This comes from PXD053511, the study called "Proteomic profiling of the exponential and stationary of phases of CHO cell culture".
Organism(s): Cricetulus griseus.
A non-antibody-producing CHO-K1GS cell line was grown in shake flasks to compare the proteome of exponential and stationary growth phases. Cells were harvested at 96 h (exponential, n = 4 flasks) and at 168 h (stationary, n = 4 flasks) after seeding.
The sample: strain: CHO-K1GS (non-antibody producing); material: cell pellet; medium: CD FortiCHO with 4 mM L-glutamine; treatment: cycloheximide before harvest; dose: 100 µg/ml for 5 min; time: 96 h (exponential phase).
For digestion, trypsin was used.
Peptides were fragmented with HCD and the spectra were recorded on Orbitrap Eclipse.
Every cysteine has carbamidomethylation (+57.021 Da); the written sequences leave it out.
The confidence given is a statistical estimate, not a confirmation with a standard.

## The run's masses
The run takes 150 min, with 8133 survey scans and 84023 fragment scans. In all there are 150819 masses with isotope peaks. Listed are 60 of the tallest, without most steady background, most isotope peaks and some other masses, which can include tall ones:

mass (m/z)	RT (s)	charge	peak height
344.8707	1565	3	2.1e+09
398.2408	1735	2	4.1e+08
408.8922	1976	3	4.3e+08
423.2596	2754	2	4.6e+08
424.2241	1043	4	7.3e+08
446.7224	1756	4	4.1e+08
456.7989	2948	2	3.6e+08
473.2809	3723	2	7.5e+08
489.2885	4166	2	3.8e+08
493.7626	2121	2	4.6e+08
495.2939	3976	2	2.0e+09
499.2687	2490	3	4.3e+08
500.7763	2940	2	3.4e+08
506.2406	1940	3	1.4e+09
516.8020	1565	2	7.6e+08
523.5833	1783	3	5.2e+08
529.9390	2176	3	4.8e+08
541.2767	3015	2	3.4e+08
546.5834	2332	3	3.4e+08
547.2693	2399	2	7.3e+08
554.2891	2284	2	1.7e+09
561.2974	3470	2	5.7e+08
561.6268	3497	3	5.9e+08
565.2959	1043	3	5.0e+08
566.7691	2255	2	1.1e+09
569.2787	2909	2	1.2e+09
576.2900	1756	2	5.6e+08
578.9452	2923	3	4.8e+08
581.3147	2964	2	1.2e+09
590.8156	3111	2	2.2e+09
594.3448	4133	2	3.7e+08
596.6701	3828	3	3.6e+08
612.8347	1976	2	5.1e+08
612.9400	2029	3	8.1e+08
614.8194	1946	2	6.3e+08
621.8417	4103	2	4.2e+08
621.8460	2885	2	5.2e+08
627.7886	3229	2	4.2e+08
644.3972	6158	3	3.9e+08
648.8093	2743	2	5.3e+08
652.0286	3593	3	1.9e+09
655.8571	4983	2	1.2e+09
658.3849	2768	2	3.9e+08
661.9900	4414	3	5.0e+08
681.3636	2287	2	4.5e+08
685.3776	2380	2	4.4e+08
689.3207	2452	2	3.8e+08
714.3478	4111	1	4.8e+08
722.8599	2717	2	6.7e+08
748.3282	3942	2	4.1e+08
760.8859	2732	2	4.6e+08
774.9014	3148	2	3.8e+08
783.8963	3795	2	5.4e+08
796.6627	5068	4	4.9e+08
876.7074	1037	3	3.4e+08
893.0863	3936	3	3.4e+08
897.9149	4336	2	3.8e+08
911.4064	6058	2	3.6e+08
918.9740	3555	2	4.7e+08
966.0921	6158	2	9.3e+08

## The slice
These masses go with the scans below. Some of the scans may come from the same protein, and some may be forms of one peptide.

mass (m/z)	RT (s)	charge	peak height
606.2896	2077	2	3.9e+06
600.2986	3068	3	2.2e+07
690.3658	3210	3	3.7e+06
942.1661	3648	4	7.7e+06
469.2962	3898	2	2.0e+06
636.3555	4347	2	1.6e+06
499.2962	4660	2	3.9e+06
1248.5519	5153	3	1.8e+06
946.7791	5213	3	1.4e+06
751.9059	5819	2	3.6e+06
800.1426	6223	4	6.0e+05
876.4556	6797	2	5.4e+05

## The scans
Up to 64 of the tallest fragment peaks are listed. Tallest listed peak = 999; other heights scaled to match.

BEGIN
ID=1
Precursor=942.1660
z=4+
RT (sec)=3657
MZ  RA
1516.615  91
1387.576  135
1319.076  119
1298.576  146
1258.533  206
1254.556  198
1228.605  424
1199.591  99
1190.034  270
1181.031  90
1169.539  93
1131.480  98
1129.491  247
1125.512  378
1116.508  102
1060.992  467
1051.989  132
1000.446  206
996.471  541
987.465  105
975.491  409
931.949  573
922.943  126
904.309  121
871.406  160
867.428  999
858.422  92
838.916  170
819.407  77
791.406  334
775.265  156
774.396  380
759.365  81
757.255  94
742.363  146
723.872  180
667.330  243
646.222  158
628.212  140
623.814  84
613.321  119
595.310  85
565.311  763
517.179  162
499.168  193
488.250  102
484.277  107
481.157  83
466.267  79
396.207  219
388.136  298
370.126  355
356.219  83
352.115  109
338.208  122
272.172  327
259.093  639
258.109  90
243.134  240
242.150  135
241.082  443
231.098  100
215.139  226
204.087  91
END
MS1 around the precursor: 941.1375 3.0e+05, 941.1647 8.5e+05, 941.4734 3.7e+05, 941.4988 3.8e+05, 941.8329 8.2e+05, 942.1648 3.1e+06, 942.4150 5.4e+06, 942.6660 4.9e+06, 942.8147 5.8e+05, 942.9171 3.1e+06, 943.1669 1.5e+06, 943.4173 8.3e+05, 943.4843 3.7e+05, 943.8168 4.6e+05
Ranked matches:
* ELLQEEEEEEEEEEEEGETLSRDPSPEPPSHK 0.99
Ion assignments: y5 at 565.311 | y7 at 791.406 | y7^2 at 396.207 | y9 at 975.491 | y9^2 at 488.250 | y11^2 at 623.814 | y12^2 at 667.330 | y13^2 at 723.872 | y14^2 at 774.396 | y15^2 at 838.916 | y16^2 at 867.428 | y17^2 at 931.949 | y18^2 at 996.471 | y19^2 at 1060.992 | y20^2 at 1125.512 | y21^2 at 1190.034 | y22^2 at 1254.556 | y23^2 at 1319.076 | b2 at 243.134 | b3 at 356.219 | b4 at 484.277 | b5 at 613.321 | b6 at 742.363 | b7 at 871.406 | b8 at 1000.446 | b9 at 1129.491 | b10 at 1258.533 | b11 at 1387.576 | b12 at 1516.615 | y11-18 at 1228.605 | y16-18^2 at 858.422 | y17-18^2 at 922.943 | y18-18^2 at 987.465 | y19-18^2 at 1051.989 | y20-18^2 at 1116.508 | y21-18^2 at 1181.031 | b3-18 at 338.208 | b4-18 at 466.267 | b5-18 at 595.310 | a2 at 215.139 | ET internal at 231.098 | EE-18 internal at 241.082 | LQ internal at 242.150 | QE internal at 258.109 | EE internal at 259.093 | EEE-18 internal at 370.126 | EEE internal at 388.136 | EEEE internal at 517.179

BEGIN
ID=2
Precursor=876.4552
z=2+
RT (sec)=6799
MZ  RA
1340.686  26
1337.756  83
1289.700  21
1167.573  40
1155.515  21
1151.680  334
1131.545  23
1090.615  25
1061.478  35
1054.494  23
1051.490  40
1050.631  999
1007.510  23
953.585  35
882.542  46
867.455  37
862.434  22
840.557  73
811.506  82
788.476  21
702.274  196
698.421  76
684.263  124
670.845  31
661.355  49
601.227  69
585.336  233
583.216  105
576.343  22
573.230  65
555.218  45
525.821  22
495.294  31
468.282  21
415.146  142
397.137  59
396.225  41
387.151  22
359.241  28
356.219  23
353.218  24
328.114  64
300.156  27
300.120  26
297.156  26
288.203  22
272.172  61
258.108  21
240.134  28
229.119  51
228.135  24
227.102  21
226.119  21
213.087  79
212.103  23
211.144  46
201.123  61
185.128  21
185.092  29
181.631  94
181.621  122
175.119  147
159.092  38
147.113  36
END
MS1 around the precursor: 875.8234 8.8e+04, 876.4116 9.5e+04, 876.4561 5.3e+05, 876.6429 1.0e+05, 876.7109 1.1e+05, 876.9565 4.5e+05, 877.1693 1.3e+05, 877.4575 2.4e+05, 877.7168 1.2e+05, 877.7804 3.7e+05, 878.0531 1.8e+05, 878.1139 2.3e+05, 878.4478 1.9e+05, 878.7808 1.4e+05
Ranked matches:
* DPDSWTPAALIPEALR 0.99
Ion assignments: y1 at 175.119 | y2 at 288.203 | y3 at 359.241 | y5 at 585.336 | y6 at 698.421 | y7 at 811.506 | y8 at 882.542 | y9 at 953.585 | y10 at 1050.631 | y10^2 at 525.821 | y11 at 1151.680 | y11^2 at 576.343 | y12 at 1337.756 | b2 at 213.087 | b3 at 328.114 | b4 at 415.146 | b5 at 601.227 | b6 at 702.274 | b10 at 1054.494 | b11 at 1167.573 | b4-18 at 397.137 | b5-18 at 583.216 | b6-18 at 684.263 | a2 at 185.092 | a3 at 300.120 | a4 at 387.151 | a5 at 573.230 | precursor-18^2 at 867.455 | AL internal at 185.128 | IP internal at 211.144 | PE internal at 227.102 | PAA internal at 240.134 | PAAL internal at 353.218 | imm(W) at 159.092

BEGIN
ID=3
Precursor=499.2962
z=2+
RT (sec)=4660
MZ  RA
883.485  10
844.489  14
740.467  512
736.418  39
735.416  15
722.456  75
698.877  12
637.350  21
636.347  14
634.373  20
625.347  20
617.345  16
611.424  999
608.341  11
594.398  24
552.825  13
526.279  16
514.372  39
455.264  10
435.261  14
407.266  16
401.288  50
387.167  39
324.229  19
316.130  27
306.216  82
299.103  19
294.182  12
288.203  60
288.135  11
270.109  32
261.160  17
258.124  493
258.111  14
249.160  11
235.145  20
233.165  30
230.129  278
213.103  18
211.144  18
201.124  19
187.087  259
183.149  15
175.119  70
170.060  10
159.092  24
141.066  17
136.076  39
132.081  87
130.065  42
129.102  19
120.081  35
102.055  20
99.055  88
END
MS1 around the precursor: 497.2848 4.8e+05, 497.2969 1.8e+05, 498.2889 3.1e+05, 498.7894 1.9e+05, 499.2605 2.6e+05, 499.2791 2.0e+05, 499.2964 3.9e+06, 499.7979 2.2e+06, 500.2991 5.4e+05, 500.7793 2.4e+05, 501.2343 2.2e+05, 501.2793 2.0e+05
Ranked matches:
* AWEPLLLR 0.99
Ion assignments: y1 at 175.119 | y2 at 288.203 | y3 at 401.288 | y4 at 514.372 | y5 at 611.424 | y5^2 at 306.216 | y6 at 740.467 | b2 at 258.124 | b3 at 387.167 | y5-17 at 594.398 | y6-18 at 722.456 | y7-17^2 at 455.264 | a2 at 230.129 | PL-28 internal at 183.149 | PL internal at 211.144 | WE-28 internal at 288.135 | WE internal at 316.130 | PLL internal at 324.229 | imm(E) at 102.055 | imm(W) at 159.092

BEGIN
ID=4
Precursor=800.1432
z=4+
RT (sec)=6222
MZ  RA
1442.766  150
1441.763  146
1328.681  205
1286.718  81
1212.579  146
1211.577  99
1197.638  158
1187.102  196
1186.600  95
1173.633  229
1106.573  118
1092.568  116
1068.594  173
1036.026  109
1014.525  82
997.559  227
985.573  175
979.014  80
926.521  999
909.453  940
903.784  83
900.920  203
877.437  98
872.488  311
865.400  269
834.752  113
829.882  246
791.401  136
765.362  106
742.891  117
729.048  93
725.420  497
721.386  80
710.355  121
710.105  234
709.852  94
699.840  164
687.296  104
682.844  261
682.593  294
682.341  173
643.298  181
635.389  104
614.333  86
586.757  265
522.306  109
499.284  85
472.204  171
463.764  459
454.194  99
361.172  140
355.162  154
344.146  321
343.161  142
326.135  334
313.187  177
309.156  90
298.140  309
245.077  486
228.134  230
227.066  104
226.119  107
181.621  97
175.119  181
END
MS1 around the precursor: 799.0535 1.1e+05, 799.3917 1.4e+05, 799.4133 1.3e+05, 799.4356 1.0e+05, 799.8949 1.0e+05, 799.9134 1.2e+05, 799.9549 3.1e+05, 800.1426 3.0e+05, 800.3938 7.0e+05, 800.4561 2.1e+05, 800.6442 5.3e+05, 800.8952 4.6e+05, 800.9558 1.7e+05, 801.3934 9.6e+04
Ranked matches:
* EDVQPGAEGMLDYTHILMEAAPGHLALYR 0.99
Ion assignments: y1 at 175.119 | y4 at 522.306 | y5 at 635.389 | y8 at 926.521 | y8^2 at 463.764 | y9 at 997.559 | y9^2 at 499.284 | y10 at 1068.594 | y11 at 1197.638 | y12 at 1328.681 | y13 at 1441.763 | y13^2 at 721.386 | y18^2 at 1036.026 | y19^2 at 1092.568 | y21^2 at 1186.600 | y21^3 at 791.401 | y25^3 at 909.453 | b2 at 245.077 | b3 at 344.146 | b4 at 472.204 | b2-18 at 227.066 | b3-18 at 326.135 | b4-18 at 454.194 | QP internal at 226.119 | VQ internal at 228.134 | DVQ internal at 343.161 | PGAE internal at 355.162 | y21^2 iso1 at 1187.102 | y13 iso1 at 1442.766
Probable second peptide in the scan: ALQLGMLFPPAEALK/2 at m/z 799.95, with b3 at 313.187 | b6 at 614.333 | y7 at 725.420 | y8 at 872.488 | y9 at 985.573 | y11 at 1173.633 | y12 at 1286.718

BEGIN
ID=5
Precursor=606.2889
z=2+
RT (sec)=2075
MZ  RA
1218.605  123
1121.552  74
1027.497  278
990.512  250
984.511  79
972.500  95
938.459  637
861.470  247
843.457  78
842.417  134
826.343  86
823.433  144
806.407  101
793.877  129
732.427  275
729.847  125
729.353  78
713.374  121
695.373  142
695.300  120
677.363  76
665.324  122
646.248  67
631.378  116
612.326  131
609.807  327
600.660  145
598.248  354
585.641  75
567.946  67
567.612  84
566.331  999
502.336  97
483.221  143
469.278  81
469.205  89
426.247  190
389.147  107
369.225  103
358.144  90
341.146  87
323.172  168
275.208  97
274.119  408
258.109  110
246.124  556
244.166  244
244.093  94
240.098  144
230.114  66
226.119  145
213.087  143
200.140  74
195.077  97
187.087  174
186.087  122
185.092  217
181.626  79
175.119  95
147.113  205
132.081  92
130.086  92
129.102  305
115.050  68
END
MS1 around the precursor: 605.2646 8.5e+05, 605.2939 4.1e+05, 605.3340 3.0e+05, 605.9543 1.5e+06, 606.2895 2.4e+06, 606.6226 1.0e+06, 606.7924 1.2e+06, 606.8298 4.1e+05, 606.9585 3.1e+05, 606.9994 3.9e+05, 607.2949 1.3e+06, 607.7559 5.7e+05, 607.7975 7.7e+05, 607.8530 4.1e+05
Ranked matches:
* SWDQEPPQPK 0.99
Ion assignments: y1 at 147.113 | y2 at 244.166 | y4 at 469.278 | y5 at 566.331 | y6 at 695.373 | y7 at 823.433 | y8 at 938.459 | b2 at 274.119 | b3 at 389.147 | b5 at 646.248 | y1-18 at 129.102 | y1-17 at 130.086 | y6-18 at 677.363 | y7-17 at 806.407 | a2 at 246.124 | PPQ internal at 323.172
Probable second peptide in the scan: DPQQEPMEETENLKK/3 at m/z 605.95, with b2 at 213.087 | y2 at 275.208 | b3 at 341.146 | b4 at 469.205 | y4 at 502.336 | b5 at 598.248 | y5 at 631.378 | b6 at 695.300 | y6 at 732.427 | b7 at 826.343 | y7 at 861.470 | y8 at 990.512 | y9 at 1121.552 | y10 at 1218.605

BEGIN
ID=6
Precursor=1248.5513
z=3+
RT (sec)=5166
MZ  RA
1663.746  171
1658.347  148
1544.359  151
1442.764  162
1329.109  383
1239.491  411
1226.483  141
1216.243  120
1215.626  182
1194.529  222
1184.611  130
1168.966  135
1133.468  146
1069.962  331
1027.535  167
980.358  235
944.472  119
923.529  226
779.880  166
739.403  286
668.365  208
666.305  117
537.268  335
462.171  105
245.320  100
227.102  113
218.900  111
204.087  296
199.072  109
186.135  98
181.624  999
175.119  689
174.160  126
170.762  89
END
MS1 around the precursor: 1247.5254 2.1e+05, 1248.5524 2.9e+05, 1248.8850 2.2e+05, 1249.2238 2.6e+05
Ranked matches:
* AGCEGPEEQQPAEEEEEEGSQGGLYEAIAGHWIR at M+1 0.60
Ion assignments: y1 at 175.119 | y5 at 668.365 | y6 at 739.403 | y8 at 923.529 | y10 at 1215.626 | y13 at 1442.764 | y24^2 at 1329.109

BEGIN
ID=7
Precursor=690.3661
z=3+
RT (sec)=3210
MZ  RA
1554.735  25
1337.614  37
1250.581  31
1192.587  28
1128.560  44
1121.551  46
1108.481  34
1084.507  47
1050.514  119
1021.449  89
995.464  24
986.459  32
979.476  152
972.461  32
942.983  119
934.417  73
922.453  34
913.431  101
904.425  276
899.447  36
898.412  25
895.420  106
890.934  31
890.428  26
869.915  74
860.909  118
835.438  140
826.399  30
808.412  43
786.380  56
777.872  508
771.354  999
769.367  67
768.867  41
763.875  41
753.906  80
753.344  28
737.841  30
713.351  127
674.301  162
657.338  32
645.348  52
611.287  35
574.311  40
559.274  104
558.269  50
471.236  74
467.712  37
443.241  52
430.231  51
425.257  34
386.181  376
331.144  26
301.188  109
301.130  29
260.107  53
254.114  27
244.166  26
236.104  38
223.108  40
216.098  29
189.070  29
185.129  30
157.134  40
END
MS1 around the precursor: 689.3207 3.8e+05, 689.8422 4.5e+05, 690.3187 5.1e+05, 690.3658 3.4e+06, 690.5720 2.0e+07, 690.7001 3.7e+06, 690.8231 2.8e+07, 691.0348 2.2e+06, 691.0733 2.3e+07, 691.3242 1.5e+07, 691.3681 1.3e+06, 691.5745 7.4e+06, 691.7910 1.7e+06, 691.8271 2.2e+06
Ranked matches:
* ALSQYQTELGEPRPGLGPR 0.90
Ion assignments: y8^2 at 425.257 | y14^2 at 753.906 | y15^2 at 835.438 | y17^2 at 942.983 | b2 at 185.129 | a2 at 157.134 | a3 at 244.166
Probable second peptide in the scan: GLYHSVEWRPAEEPSSYPDEEGPK/4 at m/z 690.57, with y3 at 301.188 | y4 at 430.231 | b4 at 471.236 | b5 at 558.269 | y5 at 559.274 | b6 at 657.338 | y6 at 674.301 | y7 at 771.354 | b7 at 786.380 | y8 at 934.417 | b8 at 972.461 | y9 at 1021.449 | y10 at 1108.481 | b9 at 1128.560 | b13 at 1554.735

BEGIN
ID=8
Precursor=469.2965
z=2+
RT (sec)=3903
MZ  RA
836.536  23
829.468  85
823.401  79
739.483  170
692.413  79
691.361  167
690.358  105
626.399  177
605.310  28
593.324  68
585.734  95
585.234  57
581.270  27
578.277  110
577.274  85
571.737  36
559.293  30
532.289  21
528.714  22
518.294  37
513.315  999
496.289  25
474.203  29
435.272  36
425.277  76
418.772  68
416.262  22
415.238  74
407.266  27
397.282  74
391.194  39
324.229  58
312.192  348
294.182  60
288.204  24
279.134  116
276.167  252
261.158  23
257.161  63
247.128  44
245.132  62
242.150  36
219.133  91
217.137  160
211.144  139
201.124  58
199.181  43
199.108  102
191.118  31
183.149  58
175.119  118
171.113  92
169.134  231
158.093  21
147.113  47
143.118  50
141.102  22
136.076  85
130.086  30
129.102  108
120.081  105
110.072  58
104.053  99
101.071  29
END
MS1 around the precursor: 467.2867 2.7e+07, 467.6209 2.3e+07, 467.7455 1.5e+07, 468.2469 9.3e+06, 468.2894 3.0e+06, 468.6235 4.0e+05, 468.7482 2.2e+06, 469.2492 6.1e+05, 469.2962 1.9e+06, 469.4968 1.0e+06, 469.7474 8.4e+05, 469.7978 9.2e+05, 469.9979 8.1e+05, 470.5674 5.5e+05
Ranked matches:
* TPLIPALGR 0.99
Ion assignments: y1 at 175.119 | y4 at 416.262 | y5 at 513.315 | y5^2 at 257.161 | y6 at 626.399 | y7 at 739.483 | y8 at 836.536 | y8^2 at 418.772 | b2 at 199.108 | b3 at 312.192 | b4 at 425.277 | y1-17 at 158.093 | y5-17 at 496.289 | b3-18 at 294.182 | b4-18 at 407.266 | a2 at 171.113 | a4 at 397.282 | PL-28 internal at 183.149 | PL internal at 211.144 | ALG internal at 242.150 | PLI internal at 324.229
Probable second peptide in the scan: LKGEMMDLQHGSLFLR/4 at m/z 469.50, with y2 at 288.204 | y3 at 435.272 | b5 at 559.293 | y6 at 692.413 | y7 at 829.468

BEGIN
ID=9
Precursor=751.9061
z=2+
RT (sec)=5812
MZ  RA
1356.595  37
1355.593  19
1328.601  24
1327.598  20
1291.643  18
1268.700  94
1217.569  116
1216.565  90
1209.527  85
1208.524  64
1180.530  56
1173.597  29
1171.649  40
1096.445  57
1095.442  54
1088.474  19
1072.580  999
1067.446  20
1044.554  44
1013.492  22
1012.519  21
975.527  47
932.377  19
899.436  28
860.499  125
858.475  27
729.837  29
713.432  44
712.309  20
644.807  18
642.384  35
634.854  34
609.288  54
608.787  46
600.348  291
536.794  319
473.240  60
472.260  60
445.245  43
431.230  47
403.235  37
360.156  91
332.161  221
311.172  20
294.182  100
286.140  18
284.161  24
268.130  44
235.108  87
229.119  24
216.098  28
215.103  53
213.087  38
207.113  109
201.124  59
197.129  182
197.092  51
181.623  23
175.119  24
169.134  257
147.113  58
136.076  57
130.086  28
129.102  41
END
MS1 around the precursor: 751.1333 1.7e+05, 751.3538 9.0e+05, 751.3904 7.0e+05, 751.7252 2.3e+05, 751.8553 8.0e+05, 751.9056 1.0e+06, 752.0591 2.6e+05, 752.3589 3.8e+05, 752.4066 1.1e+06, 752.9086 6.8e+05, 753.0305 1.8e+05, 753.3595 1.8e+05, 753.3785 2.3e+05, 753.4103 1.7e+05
Ranked matches:
* SFPVPDFIPSQLR 0.99
Ion assignments: y1 at 175.119 | y5 at 600.348 | y6 at 713.432 | y7 at 860.499 | y8 at 975.527 | y9 at 1072.580 | y9^2 at 536.794 | y10 at 1171.649 | y11 at 1268.700 | y11^2 at 634.854 | b2 at 235.108 | b3 at 332.161 | b4 at 431.230 | a2 at 207.113 | a4 at 403.235 | PV-28 internal at 169.134 | PV internal at 197.129 | PD internal at 213.087 | SQ internal at 216.098 | PVP internal at 294.182 | PDF internal at 360.156 | FIPS internal at 445.245 | PDFI internal at 473.240

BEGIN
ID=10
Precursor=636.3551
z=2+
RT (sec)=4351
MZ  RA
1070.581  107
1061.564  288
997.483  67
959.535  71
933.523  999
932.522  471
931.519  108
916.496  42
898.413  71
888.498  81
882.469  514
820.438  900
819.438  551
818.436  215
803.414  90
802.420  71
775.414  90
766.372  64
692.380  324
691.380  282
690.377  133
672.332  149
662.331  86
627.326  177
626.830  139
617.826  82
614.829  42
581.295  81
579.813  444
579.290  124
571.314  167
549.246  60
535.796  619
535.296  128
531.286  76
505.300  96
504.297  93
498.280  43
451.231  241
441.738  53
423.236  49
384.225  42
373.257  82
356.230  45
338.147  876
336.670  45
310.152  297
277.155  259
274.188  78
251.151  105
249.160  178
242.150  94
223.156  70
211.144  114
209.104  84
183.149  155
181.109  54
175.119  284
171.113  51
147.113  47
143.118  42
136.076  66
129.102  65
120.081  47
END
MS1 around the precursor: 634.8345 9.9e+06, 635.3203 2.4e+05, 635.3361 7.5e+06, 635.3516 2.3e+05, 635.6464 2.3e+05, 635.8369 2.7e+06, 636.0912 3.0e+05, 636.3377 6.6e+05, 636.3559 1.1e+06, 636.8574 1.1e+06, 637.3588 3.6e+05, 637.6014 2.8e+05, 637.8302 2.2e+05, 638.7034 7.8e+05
Ranked matches:
* IYIPLPEEAAR 0.75
Ion assignments: y1 at 175.119 | y6 at 672.332 | y6^2 at 336.670 | y8 at 882.469 | y8^2 at 441.738 | y9^2 at 498.280 | y10^2 at 579.813 | b2 at 277.155 | a2 at 249.160 | imm(Y) at 136.076
Probable second peptide in the scan: GLAAALLLCQNK/2 at m/z 636.36, with y1 at 147.113 | b2 at 171.113 | b3 at 242.150 | b5 at 384.225 | y4 at 549.246 | y5 at 662.331 | y6 at 775.414 | y7 at 888.498 | y8 at 959.535

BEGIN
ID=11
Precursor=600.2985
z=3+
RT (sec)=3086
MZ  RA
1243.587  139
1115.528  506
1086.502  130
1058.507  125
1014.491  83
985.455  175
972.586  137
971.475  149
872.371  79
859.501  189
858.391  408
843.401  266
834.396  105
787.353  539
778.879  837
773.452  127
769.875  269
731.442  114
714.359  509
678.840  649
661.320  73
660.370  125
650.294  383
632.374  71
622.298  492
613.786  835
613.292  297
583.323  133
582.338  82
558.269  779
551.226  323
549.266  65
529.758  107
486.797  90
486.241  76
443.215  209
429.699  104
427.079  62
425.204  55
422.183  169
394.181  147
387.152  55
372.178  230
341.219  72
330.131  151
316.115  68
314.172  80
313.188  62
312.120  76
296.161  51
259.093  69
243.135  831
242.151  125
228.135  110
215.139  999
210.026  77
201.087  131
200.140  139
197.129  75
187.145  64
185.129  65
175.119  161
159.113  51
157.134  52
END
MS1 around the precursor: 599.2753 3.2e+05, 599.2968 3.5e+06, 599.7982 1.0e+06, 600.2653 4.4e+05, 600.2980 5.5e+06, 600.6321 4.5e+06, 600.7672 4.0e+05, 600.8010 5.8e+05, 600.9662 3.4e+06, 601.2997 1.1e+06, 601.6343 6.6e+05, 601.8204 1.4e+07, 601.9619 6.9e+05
Ranked matches:
* LEEALQGSLAHVESCR 0.99
Ion assignments: y1 at 175.119 | y3 at 422.183 | y4 at 551.226 | y5 at 650.294 | y6 at 787.353 | y6^2 at 394.181 | y7 at 858.391 | y7^2 at 429.699 | y8 at 971.475 | y8^2 at 486.241 | y9 at 1058.507 | y9^2 at 529.758 | y10 at 1115.528 | y10^2 at 558.269 | y11 at 1243.587 | y11^2 at 622.298 | y12^2 at 678.840 | y13^2 at 714.359 | y14^2 at 778.879 | y15^2 at 843.401 | b2 at 243.135 | b3 at 372.178 | b4 at 443.215 | y10-18^2 at 549.266 | y11-18^2 at 613.292 | y11-17^2 at 613.786 | y14-18^2 at 769.875 | y15-18^2 at 834.396 | b4-18 at 425.204 | a2 at 215.139 | AL-28 internal at 157.134 | AL internal at 185.129 | EA internal at 201.087 | LQ internal at 242.151 | EE internal at 259.093 | EAL-18 internal at 296.161 | EEA-18 internal at 312.120 | ALQ internal at 313.188 | EAL internal at 314.172 | EEA internal at 330.131

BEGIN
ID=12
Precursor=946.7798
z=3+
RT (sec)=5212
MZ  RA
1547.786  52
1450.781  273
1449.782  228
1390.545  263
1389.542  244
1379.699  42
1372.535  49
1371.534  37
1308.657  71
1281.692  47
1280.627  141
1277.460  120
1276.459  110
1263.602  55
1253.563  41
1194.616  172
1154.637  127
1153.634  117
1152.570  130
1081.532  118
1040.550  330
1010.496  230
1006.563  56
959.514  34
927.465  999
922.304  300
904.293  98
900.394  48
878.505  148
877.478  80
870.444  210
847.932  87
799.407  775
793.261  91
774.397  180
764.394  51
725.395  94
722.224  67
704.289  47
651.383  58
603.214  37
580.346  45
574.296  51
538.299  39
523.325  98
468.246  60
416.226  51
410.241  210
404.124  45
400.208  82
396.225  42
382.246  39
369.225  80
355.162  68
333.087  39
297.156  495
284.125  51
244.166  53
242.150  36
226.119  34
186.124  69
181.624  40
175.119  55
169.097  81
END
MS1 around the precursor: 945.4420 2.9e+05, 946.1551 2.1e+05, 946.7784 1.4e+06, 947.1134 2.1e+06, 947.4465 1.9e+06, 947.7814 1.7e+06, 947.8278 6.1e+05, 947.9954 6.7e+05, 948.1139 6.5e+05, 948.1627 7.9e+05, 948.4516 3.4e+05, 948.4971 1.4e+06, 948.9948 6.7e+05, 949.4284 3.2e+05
Ranked matches:
* DCGASCAAEPDAALPAQLLGAPQSASGPR 0.99
Ion assignments: y1 at 175.119 | y4 at 416.226 | y6 at 574.296 | y8 at 799.407 | y8^2 at 400.208 | y9 at 870.444 | y10 at 927.465 | y11 at 1040.550 | y12 at 1153.634 | y13 at 1281.692 | y15 at 1449.782 | y15^2 at 725.395 | b3 at 333.087 | b4 at 404.124 | b7 at 722.224 | b8 at 793.261 | b9 at 922.304 | b13 at 1276.459 | b14 at 1389.542 | b9-18 at 904.293 | b14-18 at 1371.534 | PA internal at 169.097 | PQ internal at 226.119 | QL internal at 242.150 | PDA internal at 284.125 | PAQ internal at 297.156 | PDAA internal at 355.162 | LPAQ internal at 410.241 | PDAAL internal at 468.246 | PAQLL internal at 523.325 | PAQLLG internal at 580.346 | y12 iso1 at 1154.637 | b13 iso1 at 1277.460 | b14-18 iso1 at 1372.535 | b14 iso1 at 1390.545 | y15 iso1 at 1450.781

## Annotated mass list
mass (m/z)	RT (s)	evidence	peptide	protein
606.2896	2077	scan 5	SWDQEPPQPK	P3h3
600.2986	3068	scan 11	LEEALQGSLAHVESCR	P3h3
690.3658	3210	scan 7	ALSQYQTELGEPRPGLGPR	P3h3
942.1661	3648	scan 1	ELLQEEEEEEEEEEEEGETLSRDPSPEPPSHK	P3h3
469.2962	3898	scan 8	TPLIPALGR	Alg12
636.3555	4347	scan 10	IYIPLPEEAAR (uncertain)	-
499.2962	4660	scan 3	AWEPLLLR	P3h3
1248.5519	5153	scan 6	AGCEGPEEQQPAEEEEEEGSQGGLYEAIAGHWIR at M+1 (uncertain)	P3h3, if the peptide is right
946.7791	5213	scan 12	DCGASCAAEPDAALPAQLLGAPQSASGPR	P3h3
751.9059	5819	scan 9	SFPVPDFIPSQLR	P3h3
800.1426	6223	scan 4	EDVQPGAEGMLDYTHILMEAAPGHLALYR	Alg12
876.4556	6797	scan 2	DPDSWTPAALIPEALR	P3h3

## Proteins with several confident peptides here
- Scans 1, 2, 3, 5, 7, 9, 11 and 12: 8 peptides of procollagen-proline 3-dioxygenase (P3h3, A0A8C2LBU3). These scans cover residues 79-115, 238-253, 306-318, 353-371, 401-416, 427-436 and 687-718 of its 736 residues. Scan 6 may belong here too.
- Scans 4 and 8: 2 peptides of Mannosyltransferase (Alg12, A0A9J7GRB8). These scans cover residues 16-24 and 484-512 of its 555 residues.